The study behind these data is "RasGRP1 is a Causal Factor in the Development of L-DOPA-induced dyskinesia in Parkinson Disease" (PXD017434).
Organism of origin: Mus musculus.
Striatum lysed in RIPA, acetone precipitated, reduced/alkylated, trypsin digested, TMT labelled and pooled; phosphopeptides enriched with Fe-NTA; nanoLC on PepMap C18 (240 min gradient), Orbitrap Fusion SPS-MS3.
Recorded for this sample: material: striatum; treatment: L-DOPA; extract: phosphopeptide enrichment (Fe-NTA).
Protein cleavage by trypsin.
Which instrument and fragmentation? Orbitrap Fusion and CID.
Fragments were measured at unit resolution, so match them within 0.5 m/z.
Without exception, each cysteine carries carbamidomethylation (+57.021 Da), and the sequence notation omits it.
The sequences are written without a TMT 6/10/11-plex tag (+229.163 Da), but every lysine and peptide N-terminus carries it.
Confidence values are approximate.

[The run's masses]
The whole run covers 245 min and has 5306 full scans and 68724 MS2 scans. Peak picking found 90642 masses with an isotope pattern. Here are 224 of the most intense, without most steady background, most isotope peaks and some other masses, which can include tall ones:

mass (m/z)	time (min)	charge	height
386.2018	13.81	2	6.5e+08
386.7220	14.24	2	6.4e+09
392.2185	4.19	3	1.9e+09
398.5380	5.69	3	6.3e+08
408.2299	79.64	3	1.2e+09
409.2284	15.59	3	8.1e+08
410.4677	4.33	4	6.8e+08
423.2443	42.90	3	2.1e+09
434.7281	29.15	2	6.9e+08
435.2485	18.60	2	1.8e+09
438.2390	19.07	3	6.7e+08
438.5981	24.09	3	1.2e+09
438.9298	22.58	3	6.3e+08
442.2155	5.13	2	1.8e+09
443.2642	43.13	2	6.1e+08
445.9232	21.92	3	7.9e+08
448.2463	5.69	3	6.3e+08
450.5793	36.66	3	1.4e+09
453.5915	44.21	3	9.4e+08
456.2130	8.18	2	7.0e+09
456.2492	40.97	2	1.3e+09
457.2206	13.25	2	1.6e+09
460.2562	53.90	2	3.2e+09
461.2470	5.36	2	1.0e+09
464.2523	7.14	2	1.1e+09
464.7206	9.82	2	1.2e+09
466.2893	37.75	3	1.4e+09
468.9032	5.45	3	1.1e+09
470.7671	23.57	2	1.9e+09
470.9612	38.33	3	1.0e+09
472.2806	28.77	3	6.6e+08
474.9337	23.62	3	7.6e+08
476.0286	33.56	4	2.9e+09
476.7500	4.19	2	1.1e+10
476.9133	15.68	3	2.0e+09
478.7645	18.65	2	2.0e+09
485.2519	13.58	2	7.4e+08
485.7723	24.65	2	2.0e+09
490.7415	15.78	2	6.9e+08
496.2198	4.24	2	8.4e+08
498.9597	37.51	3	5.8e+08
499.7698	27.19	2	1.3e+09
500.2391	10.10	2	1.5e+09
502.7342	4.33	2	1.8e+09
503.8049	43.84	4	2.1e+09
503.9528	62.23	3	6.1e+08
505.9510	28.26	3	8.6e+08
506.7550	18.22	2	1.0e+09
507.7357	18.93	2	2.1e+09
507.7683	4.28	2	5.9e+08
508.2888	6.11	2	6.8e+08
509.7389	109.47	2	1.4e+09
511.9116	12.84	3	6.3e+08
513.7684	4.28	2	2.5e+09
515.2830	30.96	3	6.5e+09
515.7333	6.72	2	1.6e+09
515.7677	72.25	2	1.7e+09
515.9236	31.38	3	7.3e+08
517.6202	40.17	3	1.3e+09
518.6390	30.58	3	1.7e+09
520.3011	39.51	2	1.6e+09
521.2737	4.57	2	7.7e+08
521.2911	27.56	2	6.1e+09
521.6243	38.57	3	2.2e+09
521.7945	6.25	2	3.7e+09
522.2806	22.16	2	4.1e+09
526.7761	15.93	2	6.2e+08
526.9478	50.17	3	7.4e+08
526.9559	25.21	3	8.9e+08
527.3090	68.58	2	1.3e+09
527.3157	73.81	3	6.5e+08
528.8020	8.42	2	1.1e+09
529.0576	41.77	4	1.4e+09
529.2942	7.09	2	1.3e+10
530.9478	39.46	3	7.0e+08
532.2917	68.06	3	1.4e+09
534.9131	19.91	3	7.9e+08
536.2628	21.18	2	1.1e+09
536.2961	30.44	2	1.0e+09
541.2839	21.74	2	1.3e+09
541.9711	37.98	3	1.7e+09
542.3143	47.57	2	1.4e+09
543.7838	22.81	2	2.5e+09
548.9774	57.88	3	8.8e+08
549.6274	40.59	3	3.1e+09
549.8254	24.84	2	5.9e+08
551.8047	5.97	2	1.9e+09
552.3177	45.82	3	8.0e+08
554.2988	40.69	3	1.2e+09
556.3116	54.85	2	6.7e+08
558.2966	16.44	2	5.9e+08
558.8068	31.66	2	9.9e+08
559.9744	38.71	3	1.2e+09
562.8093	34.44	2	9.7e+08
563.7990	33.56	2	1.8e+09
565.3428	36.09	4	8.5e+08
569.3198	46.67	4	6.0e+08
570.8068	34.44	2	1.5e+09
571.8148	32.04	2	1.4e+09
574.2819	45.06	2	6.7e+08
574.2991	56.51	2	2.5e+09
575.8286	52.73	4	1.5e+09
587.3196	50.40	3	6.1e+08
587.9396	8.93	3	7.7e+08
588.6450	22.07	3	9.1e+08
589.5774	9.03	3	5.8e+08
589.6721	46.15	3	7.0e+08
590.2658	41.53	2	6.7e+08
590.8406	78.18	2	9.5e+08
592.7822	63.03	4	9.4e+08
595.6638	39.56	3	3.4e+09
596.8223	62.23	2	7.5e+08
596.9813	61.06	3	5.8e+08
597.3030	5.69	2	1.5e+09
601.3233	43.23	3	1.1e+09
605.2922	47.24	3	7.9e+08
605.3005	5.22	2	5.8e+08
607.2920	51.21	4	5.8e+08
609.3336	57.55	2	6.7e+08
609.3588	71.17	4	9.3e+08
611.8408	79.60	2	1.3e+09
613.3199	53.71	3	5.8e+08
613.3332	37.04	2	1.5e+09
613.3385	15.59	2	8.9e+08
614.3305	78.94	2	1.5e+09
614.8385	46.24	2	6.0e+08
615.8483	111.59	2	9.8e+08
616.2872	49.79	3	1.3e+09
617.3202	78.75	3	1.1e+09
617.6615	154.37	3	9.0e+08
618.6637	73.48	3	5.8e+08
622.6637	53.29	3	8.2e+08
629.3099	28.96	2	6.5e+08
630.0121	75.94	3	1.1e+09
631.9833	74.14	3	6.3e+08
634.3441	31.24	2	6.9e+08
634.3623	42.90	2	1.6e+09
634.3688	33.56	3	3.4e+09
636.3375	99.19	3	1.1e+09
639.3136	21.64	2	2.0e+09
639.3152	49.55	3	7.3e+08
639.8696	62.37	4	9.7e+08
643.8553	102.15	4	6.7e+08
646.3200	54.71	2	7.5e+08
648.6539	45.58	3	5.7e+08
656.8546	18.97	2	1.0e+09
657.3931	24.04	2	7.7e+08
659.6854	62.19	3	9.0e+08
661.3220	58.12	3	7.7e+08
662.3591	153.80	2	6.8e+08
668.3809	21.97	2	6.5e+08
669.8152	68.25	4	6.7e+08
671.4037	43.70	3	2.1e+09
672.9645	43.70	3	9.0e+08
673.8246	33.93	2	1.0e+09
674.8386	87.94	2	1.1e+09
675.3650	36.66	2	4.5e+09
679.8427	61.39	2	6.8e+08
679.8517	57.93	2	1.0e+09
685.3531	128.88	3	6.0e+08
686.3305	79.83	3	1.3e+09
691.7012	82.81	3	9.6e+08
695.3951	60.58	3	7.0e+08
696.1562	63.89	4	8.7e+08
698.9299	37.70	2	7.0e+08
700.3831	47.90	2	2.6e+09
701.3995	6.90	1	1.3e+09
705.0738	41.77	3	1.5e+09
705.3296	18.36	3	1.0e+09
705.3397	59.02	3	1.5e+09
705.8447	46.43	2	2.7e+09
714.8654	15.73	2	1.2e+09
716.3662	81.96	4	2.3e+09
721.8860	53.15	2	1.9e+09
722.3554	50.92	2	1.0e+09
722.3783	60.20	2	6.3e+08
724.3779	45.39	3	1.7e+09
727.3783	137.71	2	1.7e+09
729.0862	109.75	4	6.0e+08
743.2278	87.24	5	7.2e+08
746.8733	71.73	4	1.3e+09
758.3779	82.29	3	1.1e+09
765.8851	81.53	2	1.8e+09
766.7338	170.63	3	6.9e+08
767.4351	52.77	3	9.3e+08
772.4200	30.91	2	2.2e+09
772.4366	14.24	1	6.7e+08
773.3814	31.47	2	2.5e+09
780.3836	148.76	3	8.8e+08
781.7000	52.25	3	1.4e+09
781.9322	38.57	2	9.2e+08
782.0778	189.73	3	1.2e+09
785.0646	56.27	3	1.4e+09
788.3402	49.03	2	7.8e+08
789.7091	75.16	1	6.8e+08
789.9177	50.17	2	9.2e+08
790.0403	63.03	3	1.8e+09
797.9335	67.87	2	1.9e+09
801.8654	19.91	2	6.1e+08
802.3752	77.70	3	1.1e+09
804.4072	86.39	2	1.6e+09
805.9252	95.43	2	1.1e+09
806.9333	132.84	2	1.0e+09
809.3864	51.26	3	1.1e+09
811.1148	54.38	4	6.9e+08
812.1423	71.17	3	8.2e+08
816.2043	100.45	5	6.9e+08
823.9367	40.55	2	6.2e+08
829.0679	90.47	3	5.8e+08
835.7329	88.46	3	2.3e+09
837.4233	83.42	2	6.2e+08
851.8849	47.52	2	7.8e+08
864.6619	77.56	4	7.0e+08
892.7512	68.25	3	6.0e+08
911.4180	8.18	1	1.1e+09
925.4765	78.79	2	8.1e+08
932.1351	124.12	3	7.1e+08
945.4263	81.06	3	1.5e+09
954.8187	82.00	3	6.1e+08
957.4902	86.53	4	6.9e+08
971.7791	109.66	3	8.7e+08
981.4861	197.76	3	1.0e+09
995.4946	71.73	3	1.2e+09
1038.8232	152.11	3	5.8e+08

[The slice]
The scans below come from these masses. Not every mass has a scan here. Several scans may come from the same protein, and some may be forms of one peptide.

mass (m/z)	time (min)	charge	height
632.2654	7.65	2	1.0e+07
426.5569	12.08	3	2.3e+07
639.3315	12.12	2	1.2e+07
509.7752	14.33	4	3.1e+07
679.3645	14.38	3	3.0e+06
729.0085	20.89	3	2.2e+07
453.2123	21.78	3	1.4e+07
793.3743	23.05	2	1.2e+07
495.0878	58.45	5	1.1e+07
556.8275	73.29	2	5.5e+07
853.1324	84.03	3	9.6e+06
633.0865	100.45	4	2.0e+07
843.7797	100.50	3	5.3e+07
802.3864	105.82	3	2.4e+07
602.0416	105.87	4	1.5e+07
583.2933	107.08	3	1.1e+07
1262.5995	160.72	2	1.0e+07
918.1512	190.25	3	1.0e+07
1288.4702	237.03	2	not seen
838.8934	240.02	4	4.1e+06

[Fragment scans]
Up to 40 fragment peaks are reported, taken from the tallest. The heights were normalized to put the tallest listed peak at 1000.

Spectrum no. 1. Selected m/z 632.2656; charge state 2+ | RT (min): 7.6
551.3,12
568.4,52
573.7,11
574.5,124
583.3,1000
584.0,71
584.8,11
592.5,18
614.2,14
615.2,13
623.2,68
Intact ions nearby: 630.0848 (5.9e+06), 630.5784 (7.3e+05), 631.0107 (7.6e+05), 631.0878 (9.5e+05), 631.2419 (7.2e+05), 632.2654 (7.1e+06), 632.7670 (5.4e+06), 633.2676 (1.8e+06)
Assignment: TQS(ph)SSCER
Certainty: 20%
Close rivals: TQSS(ph)SCER [20%]; T(ph)QSSSCER [15%]; TQSSS(ph)CER [5%]
The doubt is over which residue is modified.
Annotated peaks for the leading candidate: prec-H3PO4++ at 583.3; prec-H2O++ at 623.2

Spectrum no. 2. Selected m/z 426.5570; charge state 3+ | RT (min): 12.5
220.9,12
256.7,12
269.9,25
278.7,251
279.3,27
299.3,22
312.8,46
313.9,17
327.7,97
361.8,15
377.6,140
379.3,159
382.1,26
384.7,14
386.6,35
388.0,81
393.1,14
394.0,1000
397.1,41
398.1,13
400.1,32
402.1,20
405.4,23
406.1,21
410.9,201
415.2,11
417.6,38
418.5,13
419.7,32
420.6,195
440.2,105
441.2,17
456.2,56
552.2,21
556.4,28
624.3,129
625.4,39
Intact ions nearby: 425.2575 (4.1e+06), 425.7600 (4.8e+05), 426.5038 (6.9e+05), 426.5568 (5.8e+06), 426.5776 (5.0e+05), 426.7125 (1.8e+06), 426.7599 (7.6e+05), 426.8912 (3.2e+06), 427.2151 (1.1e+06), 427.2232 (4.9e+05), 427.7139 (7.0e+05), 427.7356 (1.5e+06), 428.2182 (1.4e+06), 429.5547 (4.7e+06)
Assignment: RTS(ph)PSPPAR
Certainty: 80%
Close rivals: RT(ph)SPSPPAR [5%]
The doubt is over which residue is modified.
Annotated peaks for the leading candidate: b(3)-H3PO4++ at 278.7; y(6)++ at 312.8; prec-H3PO4+++ at 394.0; b(5)-H2O++ at 410.9; prec-H2O+++ at 420.6; y(4) at 440.2; y(4) isotope at 441.2; b(8)++ at 552.2; b(3)-H3PO4 at 556.4; y(6) at 624.3; y(6) isotope at 625.4

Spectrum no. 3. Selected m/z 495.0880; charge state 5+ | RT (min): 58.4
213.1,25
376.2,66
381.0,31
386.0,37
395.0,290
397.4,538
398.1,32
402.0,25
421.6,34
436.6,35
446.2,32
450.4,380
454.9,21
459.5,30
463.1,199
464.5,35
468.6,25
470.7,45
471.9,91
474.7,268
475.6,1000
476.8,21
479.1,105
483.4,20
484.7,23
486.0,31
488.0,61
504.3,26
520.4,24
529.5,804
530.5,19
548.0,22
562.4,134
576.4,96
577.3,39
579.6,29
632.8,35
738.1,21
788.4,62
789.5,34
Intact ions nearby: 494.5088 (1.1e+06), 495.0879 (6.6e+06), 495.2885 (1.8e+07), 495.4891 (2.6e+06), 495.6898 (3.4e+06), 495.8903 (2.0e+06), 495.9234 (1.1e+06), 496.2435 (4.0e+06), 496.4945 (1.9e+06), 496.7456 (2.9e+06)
Assignment: KGPTRPPRPGT(ph)PDLSK
Certainty: 95%
Close rivals: n/a
Annotated peaks: y(1) at 376.2; y(5)++ at 395.0; b(8)+++ at 450.4; y(2) at 463.1; prec-H3PO4^5 at 475.6; b(11)-H3PO4+++ at 529.5; y(8)++ at 562.4; y(3) at 576.4; y(3) isotope at 577.3; y(5) at 788.4; y(5) isotope at 789.5

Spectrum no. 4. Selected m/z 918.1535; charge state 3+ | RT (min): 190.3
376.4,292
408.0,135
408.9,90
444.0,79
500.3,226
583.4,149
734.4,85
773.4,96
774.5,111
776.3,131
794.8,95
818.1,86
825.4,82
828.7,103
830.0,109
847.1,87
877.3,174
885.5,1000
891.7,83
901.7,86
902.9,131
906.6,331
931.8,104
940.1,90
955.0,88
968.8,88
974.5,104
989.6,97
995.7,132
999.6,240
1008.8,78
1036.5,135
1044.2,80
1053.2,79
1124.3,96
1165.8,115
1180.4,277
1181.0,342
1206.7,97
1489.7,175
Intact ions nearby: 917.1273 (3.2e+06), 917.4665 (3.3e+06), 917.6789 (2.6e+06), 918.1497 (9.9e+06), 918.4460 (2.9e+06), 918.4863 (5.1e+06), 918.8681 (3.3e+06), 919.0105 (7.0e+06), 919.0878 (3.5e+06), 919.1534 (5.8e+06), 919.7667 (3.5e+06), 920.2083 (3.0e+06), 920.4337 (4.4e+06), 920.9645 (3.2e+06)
Assignment: IKDALPS(ph)PGEWEDLASEK
Certainty: 99%
Close rivals: n/a
Annotated peaks: y(1) at 376.4; b(4)++ at 444.0; b(5)++ at 500.3; b(7)-H3PO4++ at 583.4; y(5) at 776.3; b(11)-H3PO4++ at 818.1; y(13)-H3PO4++ or y(12)++ at 828.7; y(13)++ at 877.3; prec-H3PO4+++ at 885.5; y(6) at 891.7; b(12)++ at 931.8; b(13)-H3PO4++ at 940.1; b(5) at 999.6; b(14)-H2O++ at 1036.5; b(7)-H3PO4 at 1165.8; b(17)-H2O++ at 1180.4; y(8) at 1206.7; y(11) at 1489.7

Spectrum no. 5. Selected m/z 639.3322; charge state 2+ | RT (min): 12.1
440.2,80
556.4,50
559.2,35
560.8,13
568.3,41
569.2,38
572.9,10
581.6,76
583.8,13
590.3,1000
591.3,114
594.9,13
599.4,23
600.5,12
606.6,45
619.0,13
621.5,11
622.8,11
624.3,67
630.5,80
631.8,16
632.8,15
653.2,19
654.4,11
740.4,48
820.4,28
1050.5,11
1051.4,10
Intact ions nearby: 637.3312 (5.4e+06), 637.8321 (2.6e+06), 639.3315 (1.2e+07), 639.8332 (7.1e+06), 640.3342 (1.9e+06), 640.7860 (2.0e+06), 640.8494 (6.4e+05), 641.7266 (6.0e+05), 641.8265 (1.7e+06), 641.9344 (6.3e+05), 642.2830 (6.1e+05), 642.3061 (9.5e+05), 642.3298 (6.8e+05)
Assignment: RTS(ph)PSPPAR
Certainty: 80%
Close rivals: RT(ph)SPSPPAR [5%]
The doubt is over which residue is modified.
Annotated peaks for the leading candidate: y(4) at 440.2; b(3)-H3PO4 at 556.4; prec-H3PO4++ at 590.3; y(6) at 624.3; prec-H2O++ at 630.5; b(5)-H3PO4 at 740.4; b(5)-H2O at 820.4

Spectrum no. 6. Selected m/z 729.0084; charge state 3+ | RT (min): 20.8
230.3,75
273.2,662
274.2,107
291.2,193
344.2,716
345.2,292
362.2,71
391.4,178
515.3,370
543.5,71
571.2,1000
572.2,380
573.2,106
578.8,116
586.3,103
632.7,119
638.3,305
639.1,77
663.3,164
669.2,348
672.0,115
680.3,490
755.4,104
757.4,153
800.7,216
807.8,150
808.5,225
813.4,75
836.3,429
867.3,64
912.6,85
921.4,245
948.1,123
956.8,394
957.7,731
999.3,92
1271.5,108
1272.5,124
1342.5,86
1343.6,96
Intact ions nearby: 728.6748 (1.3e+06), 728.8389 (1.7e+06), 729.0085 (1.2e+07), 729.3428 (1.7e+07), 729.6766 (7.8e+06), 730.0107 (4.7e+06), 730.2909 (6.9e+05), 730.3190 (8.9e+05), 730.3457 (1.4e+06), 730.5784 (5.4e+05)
Assignment: no confident match

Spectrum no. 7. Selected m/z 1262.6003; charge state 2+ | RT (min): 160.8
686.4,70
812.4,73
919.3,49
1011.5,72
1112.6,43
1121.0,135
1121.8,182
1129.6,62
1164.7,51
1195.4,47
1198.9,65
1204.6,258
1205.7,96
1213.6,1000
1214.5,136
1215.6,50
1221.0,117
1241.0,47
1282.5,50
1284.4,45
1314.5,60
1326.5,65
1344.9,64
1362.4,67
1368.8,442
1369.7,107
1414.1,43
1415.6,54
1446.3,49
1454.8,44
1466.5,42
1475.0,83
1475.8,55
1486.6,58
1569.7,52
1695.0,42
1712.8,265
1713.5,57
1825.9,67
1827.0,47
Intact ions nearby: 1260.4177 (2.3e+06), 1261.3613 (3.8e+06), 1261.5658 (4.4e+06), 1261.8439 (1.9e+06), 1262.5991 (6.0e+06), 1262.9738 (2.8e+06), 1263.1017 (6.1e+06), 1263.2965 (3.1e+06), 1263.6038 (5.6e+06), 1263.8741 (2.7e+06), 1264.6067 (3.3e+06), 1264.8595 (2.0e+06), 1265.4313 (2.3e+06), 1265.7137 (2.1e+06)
Assignment: S(ph)SSQIPEGFGLTSGGSNYSLAR
Certainty: 40%
Close rivals: SS(ph)SQIPEGFGLTSGGSNYSLAR [25%]; SSS(ph)QIPEGFGLTSGGSNYSLAR [25%]
The doubt is over which residue is modified.
Annotated peaks for the leading candidate: b(5) at 812.4; y(10) at 1011.5; y(11) at 1112.6; prec-H3PO4++ at 1213.6; y(15) at 1486.6; y(17) at 1712.8; y(18) at 1825.9; y(18) isotope at 1827.0

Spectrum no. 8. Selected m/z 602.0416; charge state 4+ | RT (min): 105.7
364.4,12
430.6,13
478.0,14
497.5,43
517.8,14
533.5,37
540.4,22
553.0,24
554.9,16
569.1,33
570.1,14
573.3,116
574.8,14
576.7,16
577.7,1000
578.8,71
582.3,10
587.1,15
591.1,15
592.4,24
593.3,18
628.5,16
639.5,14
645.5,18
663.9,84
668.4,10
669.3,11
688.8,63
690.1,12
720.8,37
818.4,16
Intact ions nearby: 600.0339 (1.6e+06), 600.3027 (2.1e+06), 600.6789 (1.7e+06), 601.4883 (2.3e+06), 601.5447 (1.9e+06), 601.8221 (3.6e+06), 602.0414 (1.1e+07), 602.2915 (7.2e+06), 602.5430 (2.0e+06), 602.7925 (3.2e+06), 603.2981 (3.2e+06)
Assignment: SFS(ph)LGDLSHSPQTAQHVER
Certainty: 40%
Close rivals: S(ph)FSLGDLSHSPQTAQHVER [35%]; SFSLGDLSHS(ph)PQTAQHVER [10%]; SFSLGDLS(ph)HSPQTAQHVER [10%]
The doubt is over which residue is modified.
Annotated peaks for the leading candidate: y(13)+++ at 497.5; y(4) at 540.4; prec-H3PO4++++ at 577.7; y(16)+++ at 592.4; y(12)++ at 688.8

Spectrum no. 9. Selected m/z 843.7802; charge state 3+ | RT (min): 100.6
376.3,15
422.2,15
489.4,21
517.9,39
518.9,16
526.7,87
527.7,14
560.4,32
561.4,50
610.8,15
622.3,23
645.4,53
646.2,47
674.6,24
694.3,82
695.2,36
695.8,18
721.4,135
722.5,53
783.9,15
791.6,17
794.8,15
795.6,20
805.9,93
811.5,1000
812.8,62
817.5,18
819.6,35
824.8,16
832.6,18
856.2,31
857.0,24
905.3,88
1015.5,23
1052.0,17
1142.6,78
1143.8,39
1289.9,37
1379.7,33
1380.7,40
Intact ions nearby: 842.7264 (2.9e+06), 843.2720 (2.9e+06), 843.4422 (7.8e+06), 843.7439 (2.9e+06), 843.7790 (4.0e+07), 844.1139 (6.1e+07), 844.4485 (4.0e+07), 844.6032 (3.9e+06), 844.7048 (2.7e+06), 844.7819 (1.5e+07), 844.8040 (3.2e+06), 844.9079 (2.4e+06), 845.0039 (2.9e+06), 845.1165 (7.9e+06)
Assignment: TYQVPPVQPAS(ph)PGSHNALK
Certainty: 95%
Close rivals: n/a
Annotated peaks: y(1) at 376.3; y(2) at 489.4; y(8)++ at 526.7; y(3) at 560.4; y(9)-H3PO4++ at 561.4; b(3) at 622.3; y(11)-H3PO4++ at 645.4; y(4) at 674.6; y(11)++ at 694.3; b(4) at 721.4; b(4) isotope at 722.5; y(15)-H3PO4++ at 856.2; y(15)++ at 905.3; b(8) at 1142.6; b(8) isotope at 1143.8; y(11)-H3PO4 at 1289.9; b(11)-H3PO4 at 1379.7

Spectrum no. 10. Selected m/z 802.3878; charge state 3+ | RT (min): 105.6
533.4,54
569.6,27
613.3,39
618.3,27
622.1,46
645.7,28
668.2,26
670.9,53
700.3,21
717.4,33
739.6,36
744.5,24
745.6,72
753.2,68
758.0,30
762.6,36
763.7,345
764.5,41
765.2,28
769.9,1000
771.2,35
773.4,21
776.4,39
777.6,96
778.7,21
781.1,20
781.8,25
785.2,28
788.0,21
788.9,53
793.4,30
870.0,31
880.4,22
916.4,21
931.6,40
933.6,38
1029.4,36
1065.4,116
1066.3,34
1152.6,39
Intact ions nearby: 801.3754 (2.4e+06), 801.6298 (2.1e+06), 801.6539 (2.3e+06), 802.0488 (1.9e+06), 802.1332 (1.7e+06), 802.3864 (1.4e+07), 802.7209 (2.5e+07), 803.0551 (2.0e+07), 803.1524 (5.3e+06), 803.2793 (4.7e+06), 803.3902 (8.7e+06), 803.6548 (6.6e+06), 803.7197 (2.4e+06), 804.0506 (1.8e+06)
Assignment: SFS(ph)LGDLSHSPQTAQHVER
Certainty: 55%
Close rivals: S(ph)FSLGDLSHSPQTAQHVER [45%]
The doubt is over which residue is modified.
Annotated peaks for the leading candidate: b(10)-H3PO4++ at 622.1; y(5) at 668.2; y(13)++ at 745.6; prec-H3PO4+++ at 769.9; b(6) at 916.4; b(7)-H3PO4 at 931.6; b(15)++ at 933.6; b(7) at 1029.4; y(9) at 1065.4; y(9) isotope at 1066.3; y(10) at 1152.6

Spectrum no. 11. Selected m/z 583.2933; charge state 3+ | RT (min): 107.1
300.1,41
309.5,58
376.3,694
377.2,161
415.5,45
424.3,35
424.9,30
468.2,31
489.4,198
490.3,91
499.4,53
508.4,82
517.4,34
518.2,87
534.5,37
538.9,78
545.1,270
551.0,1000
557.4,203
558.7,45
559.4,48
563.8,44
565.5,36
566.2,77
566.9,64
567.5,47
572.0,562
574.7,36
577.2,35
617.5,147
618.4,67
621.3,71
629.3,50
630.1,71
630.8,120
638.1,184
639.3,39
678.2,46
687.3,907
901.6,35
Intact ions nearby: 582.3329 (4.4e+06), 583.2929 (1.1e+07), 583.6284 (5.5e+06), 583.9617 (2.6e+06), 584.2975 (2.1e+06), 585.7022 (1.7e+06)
Assignment: SSSWGS(ph)TEQLK
Certainty: 35%
Close rivals: SSS(ph)WGSTEQLK [30%]; SS(ph)SWGSTEQLK [20%]; SSSWGST(ph)EQLK [10%]
The doubt is over which residue is modified.
Annotated peaks for the leading candidate: y(1) or a(2) at 376.3; y(5)++ at 424.3; y(2) at 489.4; b(8)-H3PO4++ at 517.4; prec-H3PO4+++ at 551.0; b(8)-H2O++ at 557.4; b(8)++ at 566.2; y(3) at 617.5; y(3) isotope at 618.4; y(8)++ at 629.3; b(9)++ at 630.8; b(10)-H3PO4++ at 638.1; b(6) at 901.6

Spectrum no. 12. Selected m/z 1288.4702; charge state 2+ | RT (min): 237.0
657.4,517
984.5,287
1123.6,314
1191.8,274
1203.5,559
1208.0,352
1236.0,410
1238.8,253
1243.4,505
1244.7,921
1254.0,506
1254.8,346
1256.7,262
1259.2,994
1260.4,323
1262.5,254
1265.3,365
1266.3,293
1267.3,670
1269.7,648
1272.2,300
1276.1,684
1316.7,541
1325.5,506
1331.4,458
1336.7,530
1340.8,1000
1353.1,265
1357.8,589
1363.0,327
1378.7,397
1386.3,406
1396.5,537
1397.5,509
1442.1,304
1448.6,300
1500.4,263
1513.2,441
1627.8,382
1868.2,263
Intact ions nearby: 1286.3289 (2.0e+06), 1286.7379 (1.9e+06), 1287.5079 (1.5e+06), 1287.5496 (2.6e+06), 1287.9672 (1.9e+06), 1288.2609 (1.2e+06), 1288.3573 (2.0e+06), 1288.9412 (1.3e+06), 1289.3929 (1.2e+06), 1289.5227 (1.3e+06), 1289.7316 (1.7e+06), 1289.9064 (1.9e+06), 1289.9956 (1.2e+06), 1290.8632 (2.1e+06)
Assignment: unknown

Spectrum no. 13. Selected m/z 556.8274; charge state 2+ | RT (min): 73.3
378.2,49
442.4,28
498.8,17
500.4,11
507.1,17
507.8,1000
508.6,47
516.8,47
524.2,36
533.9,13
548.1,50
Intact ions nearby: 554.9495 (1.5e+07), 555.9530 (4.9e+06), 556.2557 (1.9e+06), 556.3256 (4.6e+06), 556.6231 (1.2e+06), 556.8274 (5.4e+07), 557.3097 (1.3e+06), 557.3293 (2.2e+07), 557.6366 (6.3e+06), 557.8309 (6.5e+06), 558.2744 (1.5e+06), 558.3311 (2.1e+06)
Assignment: unknown

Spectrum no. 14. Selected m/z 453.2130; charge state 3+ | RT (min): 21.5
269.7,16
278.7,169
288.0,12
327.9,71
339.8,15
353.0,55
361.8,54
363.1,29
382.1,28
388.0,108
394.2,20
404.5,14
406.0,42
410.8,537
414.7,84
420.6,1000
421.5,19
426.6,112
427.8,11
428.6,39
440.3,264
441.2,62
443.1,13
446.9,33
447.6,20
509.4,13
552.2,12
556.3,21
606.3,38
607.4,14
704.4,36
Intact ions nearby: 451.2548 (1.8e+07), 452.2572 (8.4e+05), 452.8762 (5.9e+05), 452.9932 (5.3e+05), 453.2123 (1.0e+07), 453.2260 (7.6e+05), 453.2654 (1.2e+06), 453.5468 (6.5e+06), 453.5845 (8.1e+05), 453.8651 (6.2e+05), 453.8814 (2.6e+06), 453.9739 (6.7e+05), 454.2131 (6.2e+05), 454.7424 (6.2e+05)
Assignment: RTS(ph)PS(ph)PPAR
Certainty: 80%
Close rivals: RT(ph)SPS(ph)PPAR [10%]
The doubt is over which residue is modified.
Annotated peaks for the leading candidate: b(3)-H3PO4++ at 278.7; y(6)++ at 353.0; b(5)-H3PO4++ at 410.8; prec-H3PO4+++ at 420.6; y(4) at 440.3; y(4) isotope at 441.2; b(3)-H3PO4 at 556.3; y(6)-H3PO4 at 606.3; y(6) at 704.4

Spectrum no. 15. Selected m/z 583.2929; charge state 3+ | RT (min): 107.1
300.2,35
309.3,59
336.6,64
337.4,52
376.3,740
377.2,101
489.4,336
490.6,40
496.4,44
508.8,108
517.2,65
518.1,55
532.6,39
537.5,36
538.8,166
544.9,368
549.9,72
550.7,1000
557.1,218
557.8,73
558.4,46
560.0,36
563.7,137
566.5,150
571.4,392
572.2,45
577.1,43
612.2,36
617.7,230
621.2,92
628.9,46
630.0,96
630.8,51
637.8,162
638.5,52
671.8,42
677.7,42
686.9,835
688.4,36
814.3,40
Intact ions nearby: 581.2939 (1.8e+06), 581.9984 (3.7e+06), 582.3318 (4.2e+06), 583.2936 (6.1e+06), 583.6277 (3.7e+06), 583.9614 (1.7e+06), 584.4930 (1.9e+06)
Assignment: SSS(ph)WGSTEQLK
Certainty: 40%
Close rivals: SS(ph)SWGSTEQLK [35%]; S(ph)SSWGSTEQLK [10%]; SSSWGS(ph)TEQLK [10%]
The doubt is over which residue is modified.
Annotated peaks for the leading candidate: y(1) or a(2) at 376.3; y(2) at 489.4; y(7)++ at 496.4; prec-H3PO4+++ at 550.7; b(8)++ at 566.5; b(3) at 571.4; b(3) isotope at 572.2; y(3) at 617.7; b(9)-H2O++ at 621.2; b(10)-H3PO4++ at 637.8; b(10)++ at 686.9; b(5) at 814.3

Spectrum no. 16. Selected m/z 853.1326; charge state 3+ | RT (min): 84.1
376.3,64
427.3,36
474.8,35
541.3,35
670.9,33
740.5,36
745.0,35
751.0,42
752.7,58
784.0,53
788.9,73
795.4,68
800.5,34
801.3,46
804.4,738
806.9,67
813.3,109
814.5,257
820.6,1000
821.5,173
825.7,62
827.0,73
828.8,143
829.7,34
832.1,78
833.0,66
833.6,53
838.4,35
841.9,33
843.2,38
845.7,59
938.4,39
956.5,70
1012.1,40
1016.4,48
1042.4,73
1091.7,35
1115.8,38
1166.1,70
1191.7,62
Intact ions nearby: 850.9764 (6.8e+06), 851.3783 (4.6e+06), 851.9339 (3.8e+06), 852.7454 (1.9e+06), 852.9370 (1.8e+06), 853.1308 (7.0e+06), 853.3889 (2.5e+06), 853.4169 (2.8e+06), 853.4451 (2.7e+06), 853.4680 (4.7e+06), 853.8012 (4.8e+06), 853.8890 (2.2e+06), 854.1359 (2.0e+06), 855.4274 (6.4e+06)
Assignment: unidentified

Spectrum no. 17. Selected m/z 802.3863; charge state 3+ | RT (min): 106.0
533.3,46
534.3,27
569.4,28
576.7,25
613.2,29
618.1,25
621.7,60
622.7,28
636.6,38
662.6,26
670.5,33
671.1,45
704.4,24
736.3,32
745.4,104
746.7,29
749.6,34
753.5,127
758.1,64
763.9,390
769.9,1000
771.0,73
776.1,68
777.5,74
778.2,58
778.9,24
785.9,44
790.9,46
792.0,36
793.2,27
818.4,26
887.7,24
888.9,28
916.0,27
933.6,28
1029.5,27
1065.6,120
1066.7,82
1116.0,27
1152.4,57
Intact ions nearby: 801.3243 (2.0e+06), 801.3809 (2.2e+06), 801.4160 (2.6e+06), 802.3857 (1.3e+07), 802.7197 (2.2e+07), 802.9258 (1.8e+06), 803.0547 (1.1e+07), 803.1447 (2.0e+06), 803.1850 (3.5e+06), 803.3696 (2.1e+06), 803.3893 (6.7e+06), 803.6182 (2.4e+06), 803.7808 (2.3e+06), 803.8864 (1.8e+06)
Assignment: S(ph)FSLGDLSHSPQTAQHVER
Certainty: 50%
Close rivals: SFS(ph)LGDLSHSPQTAQHVER [35%]
The doubt is over which residue is modified.
Annotated peaks for the leading candidate: b(3)-H2O at 613.2; y(13)++ at 745.4; prec-H3PO4+++ at 769.9; b(6)-H3PO4 at 818.4; b(15)++ at 933.6; b(7) at 1029.5; y(9) at 1065.6; y(9) isotope at 1066.7; b(18)++ at 1116.0

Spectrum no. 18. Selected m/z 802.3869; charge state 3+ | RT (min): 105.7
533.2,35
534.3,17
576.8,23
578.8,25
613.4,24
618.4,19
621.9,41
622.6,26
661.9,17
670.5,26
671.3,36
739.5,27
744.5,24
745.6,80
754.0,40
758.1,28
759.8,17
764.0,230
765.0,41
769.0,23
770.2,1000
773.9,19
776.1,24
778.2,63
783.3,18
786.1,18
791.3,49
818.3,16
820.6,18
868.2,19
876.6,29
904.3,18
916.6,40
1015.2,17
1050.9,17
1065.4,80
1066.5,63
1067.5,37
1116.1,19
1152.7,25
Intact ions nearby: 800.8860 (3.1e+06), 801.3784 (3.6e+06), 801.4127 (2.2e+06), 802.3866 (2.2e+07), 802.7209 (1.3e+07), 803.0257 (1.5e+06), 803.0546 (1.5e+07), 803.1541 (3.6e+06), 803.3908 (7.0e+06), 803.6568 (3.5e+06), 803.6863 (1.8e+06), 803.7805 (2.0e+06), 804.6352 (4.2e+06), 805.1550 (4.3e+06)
Assignment: S(ph)FSLGDLSHSPQTAQHVER
Certainty: 60%
Close rivals: SFS(ph)LGDLSHSPQTAQHVER [35%]
The doubt is over which residue is modified.
Annotated peaks for the leading candidate: b(9)-H3PO4++ at 578.8; b(3)-H2O at 613.4; y(6) at 739.5; b(4) at 744.5; y(13)++ at 745.6; prec-H3PO4+++ at 770.2; b(6) at 916.6; y(9) at 1065.4; y(9) isotope at 1066.5; y(10) at 1152.7

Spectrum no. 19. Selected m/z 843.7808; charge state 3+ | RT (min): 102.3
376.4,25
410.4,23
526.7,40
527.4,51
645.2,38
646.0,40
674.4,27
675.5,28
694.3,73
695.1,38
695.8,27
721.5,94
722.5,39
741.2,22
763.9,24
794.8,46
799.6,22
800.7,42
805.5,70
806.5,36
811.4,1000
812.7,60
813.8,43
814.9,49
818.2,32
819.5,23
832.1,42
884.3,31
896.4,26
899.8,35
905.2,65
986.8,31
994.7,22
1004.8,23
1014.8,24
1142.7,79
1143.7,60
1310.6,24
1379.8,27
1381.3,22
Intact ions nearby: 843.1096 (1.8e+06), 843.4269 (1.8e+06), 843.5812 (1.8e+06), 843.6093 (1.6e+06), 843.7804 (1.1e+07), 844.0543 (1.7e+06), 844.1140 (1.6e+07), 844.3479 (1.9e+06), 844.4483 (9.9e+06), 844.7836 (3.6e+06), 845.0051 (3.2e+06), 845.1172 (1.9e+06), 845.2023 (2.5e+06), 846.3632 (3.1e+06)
Same precursor as scan 9, but 2 min later. The peaks in common include that scan's b(4), b(8), y(1), y(4), y(11)++ and y(15)++.
Assignment: TYQVPPVQPAS(ph)PGSHNALK
Certainty: 95%
Close rivals: n/a
Annotated peaks: y(1) at 376.4; y(4) at 674.4; y(11)++ at 694.3; b(4) at 721.5; b(4) isotope at 722.5; y(15)++ at 905.2; b(8) at 1142.7; b(8) isotope at 1143.7; b(10) at 1310.6; b(11)-H3PO4 at 1379.8

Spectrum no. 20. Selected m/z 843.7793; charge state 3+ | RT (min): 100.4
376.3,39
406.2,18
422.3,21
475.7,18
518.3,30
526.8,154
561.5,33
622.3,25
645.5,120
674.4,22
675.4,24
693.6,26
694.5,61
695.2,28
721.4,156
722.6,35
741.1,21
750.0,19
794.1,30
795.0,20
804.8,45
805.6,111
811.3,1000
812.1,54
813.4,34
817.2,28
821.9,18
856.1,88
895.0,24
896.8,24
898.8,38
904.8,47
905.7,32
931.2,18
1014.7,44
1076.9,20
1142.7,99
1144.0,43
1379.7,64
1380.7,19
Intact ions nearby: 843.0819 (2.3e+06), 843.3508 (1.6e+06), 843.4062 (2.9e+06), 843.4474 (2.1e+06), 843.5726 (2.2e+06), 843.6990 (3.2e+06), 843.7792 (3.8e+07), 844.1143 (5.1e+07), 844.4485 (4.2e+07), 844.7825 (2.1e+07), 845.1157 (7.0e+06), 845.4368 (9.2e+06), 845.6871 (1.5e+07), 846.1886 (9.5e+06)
The same precursor as scan 9 and at about the same time. Shared peaks include that scan's b(3), b(4), b(8), y(1), y(4), y(8)++ and y(11)++.
Assignment: TYQVPPVQPAS(ph)PGSHNALK
Certainty: 98%
Close rivals: n/a
Annotated peaks: y(1) at 376.3; y(8)++ at 526.8; y(9)-H3PO4++ at 561.5; b(3) at 622.3; y(11)-H3PO4++ at 645.5; y(4) at 674.4; y(11)++ at 694.5; b(4) at 721.4; prec-H3PO4+++ at 811.3; y(15)-H3PO4++ at 856.1; b(7) at 1014.7; b(8) at 1142.7; b(11)-H3PO4 at 1379.7; b(11)-H3PO4 isotope at 1380.7

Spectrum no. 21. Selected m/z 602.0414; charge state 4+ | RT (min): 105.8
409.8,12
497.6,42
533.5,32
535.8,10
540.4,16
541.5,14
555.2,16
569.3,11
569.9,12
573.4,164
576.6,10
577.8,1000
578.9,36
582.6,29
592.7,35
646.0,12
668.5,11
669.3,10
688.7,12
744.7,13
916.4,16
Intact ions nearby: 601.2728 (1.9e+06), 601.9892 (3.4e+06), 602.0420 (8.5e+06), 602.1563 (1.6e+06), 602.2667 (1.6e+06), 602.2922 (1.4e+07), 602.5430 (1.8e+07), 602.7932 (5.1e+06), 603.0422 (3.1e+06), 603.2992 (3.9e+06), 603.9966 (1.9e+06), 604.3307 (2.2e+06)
Assignment: S(ph)FSLGDLSHSPQTAQHVER
Certainty: 45%
Close rivals: SFS(ph)LGDLSHSPQTAQHVER [45%]
The doubt is over which residue is modified.
Annotated peaks for the leading candidate: y(13)+++ at 497.6; prec-H3PO4++++ at 577.8; y(16)+++ at 592.7

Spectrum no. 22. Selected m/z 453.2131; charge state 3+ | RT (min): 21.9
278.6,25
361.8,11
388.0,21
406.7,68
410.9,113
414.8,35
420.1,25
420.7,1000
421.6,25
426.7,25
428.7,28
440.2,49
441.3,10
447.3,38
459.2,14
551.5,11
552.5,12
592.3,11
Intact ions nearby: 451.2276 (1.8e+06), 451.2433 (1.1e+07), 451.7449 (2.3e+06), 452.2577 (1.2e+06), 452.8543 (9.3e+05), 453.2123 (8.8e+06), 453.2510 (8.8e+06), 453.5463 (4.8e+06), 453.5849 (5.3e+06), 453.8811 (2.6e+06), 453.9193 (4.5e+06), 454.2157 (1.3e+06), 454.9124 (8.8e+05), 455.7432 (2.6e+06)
Assignment: RTS(ph)PS(ph)PPAR
Certainty: 75%
Close rivals: RT(ph)SPS(ph)PPAR [10%]
The doubt is over which residue is modified.
Annotated peaks for the leading candidate: b(3)-H3PO4++ at 278.6; b(5)-H3PO4++ at 410.9; prec-H3PO4+++ at 420.7; y(4) at 440.2; y(4) isotope at 441.3; prec-H2O+++ at 447.3

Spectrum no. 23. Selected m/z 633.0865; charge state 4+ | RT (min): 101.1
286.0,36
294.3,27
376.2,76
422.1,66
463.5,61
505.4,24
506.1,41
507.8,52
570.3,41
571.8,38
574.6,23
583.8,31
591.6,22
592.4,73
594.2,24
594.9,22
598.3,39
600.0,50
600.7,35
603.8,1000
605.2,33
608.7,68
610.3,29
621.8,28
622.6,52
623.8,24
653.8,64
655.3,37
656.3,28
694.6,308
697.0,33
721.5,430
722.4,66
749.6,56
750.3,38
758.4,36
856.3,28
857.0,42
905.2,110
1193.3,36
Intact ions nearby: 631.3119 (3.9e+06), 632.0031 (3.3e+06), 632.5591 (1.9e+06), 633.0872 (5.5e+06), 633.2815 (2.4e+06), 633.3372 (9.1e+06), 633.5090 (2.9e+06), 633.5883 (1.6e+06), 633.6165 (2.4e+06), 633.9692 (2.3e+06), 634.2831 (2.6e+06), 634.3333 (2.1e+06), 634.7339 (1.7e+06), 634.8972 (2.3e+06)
The same neutral mass as scan 20, in a different charge state. The peaks in common include scan 20's b(4), y(1) and y(11)++.
Assignment: TYQVPPVQPAS(ph)PGSHNALK
Certainty: 70%
Close rivals: TYQVPPVQPASPGS(ph)HNALK [20%]
The doubt is over which residue is modified.
Annotated peaks for the leading candidate: y(1) at 376.2; y(15)+++ at 603.8; y(9)++ at 610.3; y(11)++ at 694.6; b(4) at 721.5; b(4) isotope at 722.4; y(12)++ at 758.4; y(15)++ at 905.2

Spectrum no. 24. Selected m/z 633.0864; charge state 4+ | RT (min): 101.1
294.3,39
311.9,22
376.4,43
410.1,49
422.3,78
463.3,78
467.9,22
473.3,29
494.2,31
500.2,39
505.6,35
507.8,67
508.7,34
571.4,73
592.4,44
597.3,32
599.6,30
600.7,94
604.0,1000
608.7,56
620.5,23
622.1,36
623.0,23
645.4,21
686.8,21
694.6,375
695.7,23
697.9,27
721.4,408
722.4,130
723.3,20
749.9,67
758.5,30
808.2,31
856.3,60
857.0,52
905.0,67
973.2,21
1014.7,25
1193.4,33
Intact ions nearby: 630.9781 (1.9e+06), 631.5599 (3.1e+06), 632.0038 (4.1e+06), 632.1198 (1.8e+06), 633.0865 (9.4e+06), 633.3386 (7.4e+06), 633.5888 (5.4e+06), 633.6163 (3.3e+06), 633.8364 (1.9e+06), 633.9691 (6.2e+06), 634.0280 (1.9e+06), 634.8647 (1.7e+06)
Same neutral mass as scan 20, at another charge. The peaks in common include scan 20's b(3), b(4), b(7), y(1) and y(11)++.
Assignment: TYQVPPVQPAS(ph)PGSHNALK
Certainty: 80%
Close rivals: TYQVPPVQPASPGS(ph)HNALK [20%]
The doubt is over which residue is modified.
Annotated peaks for the leading candidate: y(1) at 376.4; b(2) at 494.2; y(15)+++ at 604.0; b(9)++ at 620.5; b(3) at 622.1; y(11)-H3PO4++ at 645.4; y(11)++ at 694.6; b(4) at 721.4; b(4) isotope at 722.4; y(12)++ at 758.5; y(15)++ at 905.0; b(7) at 1014.7

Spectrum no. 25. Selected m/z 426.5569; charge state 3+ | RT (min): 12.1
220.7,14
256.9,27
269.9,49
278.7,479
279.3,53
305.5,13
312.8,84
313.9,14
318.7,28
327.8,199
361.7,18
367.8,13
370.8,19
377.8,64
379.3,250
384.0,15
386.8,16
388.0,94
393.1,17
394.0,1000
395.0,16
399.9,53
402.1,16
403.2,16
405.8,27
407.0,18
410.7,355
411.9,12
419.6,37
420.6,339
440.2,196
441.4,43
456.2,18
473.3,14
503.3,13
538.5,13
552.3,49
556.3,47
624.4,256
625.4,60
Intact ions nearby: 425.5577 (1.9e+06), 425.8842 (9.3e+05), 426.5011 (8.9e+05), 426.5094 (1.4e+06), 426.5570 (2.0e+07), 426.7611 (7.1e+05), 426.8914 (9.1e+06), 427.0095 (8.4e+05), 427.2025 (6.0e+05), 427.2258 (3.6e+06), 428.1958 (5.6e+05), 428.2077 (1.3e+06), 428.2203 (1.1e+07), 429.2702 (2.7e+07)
Assignment: RTS(ph)PSPPAR
Certainty: 85%
Close rivals: RT(ph)SPSPPAR [5%]
The doubt is over which residue is modified.
Annotated peaks for the leading candidate: b(3)-H3PO4++ at 278.7; y(6)++ at 312.8; prec-H3PO4+++ at 394.0; b(5)-H2O++ at 410.7; prec-H2O+++ at 420.6; y(4) at 440.2; y(4) isotope at 441.4; b(8)++ at 552.3; b(3)-H3PO4 at 556.3; y(6) at 624.4; y(6) isotope at 625.4

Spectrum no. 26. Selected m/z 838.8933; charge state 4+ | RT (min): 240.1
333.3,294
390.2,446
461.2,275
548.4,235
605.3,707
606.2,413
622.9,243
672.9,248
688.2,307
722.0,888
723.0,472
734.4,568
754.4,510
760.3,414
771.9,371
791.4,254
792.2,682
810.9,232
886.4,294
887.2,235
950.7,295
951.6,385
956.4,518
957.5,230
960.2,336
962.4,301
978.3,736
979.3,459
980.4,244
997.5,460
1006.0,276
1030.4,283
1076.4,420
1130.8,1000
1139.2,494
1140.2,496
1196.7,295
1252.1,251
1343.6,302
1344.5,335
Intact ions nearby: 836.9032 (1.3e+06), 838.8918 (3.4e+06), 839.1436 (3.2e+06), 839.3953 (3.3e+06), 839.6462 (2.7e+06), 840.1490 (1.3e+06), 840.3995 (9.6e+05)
Assignment: unassigned

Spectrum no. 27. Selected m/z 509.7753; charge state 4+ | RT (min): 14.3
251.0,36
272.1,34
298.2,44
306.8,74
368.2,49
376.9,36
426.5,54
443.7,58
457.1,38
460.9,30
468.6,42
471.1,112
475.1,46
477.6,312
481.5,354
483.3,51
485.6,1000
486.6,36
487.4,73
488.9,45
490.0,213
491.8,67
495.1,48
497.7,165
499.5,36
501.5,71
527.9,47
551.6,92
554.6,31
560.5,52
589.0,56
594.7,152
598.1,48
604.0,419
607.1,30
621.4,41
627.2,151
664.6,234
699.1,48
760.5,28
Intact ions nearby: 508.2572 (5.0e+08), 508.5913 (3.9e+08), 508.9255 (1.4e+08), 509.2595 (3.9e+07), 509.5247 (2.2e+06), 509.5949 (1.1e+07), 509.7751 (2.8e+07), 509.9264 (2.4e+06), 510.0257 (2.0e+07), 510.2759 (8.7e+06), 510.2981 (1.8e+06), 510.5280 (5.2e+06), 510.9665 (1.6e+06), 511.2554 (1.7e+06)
Assignment: RRS(ph)PEQGRPSAEK
Certainty: 95%
Close rivals: n/a
Annotated peaks: b(6)-H3PO4++ at 483.3; prec-H3PO4++++ at 485.6; y(8)++ at 551.6; y(10)++ at 664.6; y(5) at 760.5

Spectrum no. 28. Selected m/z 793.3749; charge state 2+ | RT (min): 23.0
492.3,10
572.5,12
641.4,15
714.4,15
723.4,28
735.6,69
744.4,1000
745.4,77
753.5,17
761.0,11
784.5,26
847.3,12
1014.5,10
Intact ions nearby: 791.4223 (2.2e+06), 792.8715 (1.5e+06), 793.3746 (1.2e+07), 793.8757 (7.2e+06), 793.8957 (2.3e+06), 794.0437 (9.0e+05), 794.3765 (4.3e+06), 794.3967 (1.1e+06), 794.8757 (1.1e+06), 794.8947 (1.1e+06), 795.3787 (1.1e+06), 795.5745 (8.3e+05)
Assignment: SVRS(ph)PEESTER
Certainty: 90%
Close rivals: n/a
Annotated peaks: y(4) at 492.3; b(4)-H3PO4 at 641.4; prec-H3PO4++ at 744.4; prec-H2O++ at 784.5

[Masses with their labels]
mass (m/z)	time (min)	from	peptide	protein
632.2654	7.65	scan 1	TQS(ph)SSCER (only a guess)	Cask, if the peptide is right
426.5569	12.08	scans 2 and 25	RTS(ph)PSPPAR (site uncertain)	Ccdc177
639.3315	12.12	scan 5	RTS(ph)PSPPAR (site uncertain)	Ccdc177
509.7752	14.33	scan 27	RRS(ph)PEQGRPSAEK	Fam117b
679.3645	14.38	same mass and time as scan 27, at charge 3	RRS(ph)PEQGRPSAEK	Fam117b
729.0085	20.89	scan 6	not assigned	-
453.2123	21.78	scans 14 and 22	RTS(ph)PS(ph)PPAR (site uncertain)	Ccdc177
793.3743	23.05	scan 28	SVRS(ph)PEESTER	Ncoa7
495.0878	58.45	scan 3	KGPTRPPRPGT(ph)PDLSK	Wdr7
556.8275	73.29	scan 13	not assigned	-
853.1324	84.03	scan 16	not assigned	-
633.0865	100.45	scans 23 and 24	TYQVPPVQPAS(ph)PGSHNALK (site uncertain)	Wdr7
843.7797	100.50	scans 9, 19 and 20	TYQVPPVQPAS(ph)PGSHNALK	Wdr7
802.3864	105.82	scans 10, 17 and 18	S(ph)FSLGDLSHSPQTAQHVER (site uncertain)	Ccdc177
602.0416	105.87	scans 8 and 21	S(ph)FSLGDLSHSPQTAQHVER (site uncertain)	Ccdc177
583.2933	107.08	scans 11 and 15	SSS(ph)WGSTEQLK (site uncertain)	Fam117b
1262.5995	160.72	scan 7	S(ph)SSQIPEGFGLTSGGSNYSLAR (site uncertain)	Wdr7
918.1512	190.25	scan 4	IKDALPS(ph)PGEWEDLASEK	Ncoa7
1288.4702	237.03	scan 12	not assigned	-
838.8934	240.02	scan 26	not assigned	-

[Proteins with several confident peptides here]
- Scans 2, 5, 8, 10, 14, 17, 18, 21, 22 and 25: 2 peptides of Coiled-coil domain-containing protein 177 (Ccdc177, Q3UHB8). These scans cover residues 207-215 and 301-319 of its 706 residues.
- Scans 3, 7, 9, 19, 20, 23 and 24: 3 peptides of WD repeat-containing protein 7 (Wdr7, Q920I9). These scans cover residues 916-931, 1151-1172 and 1445-1463 of its 1489 residues.
- Scans 4 and 28: 2 peptides of Ncoa7 protein (Ncoa7, B9EIW5). These scans cover residues 292-309 and 339-349 of its 932 residues.
- Scans 11, 15 and 27: 2 peptides of Protein FAM117B (Fam117b, Q3U3E2). These scans cover residues 174-186 and 266-276 of its 584 residues.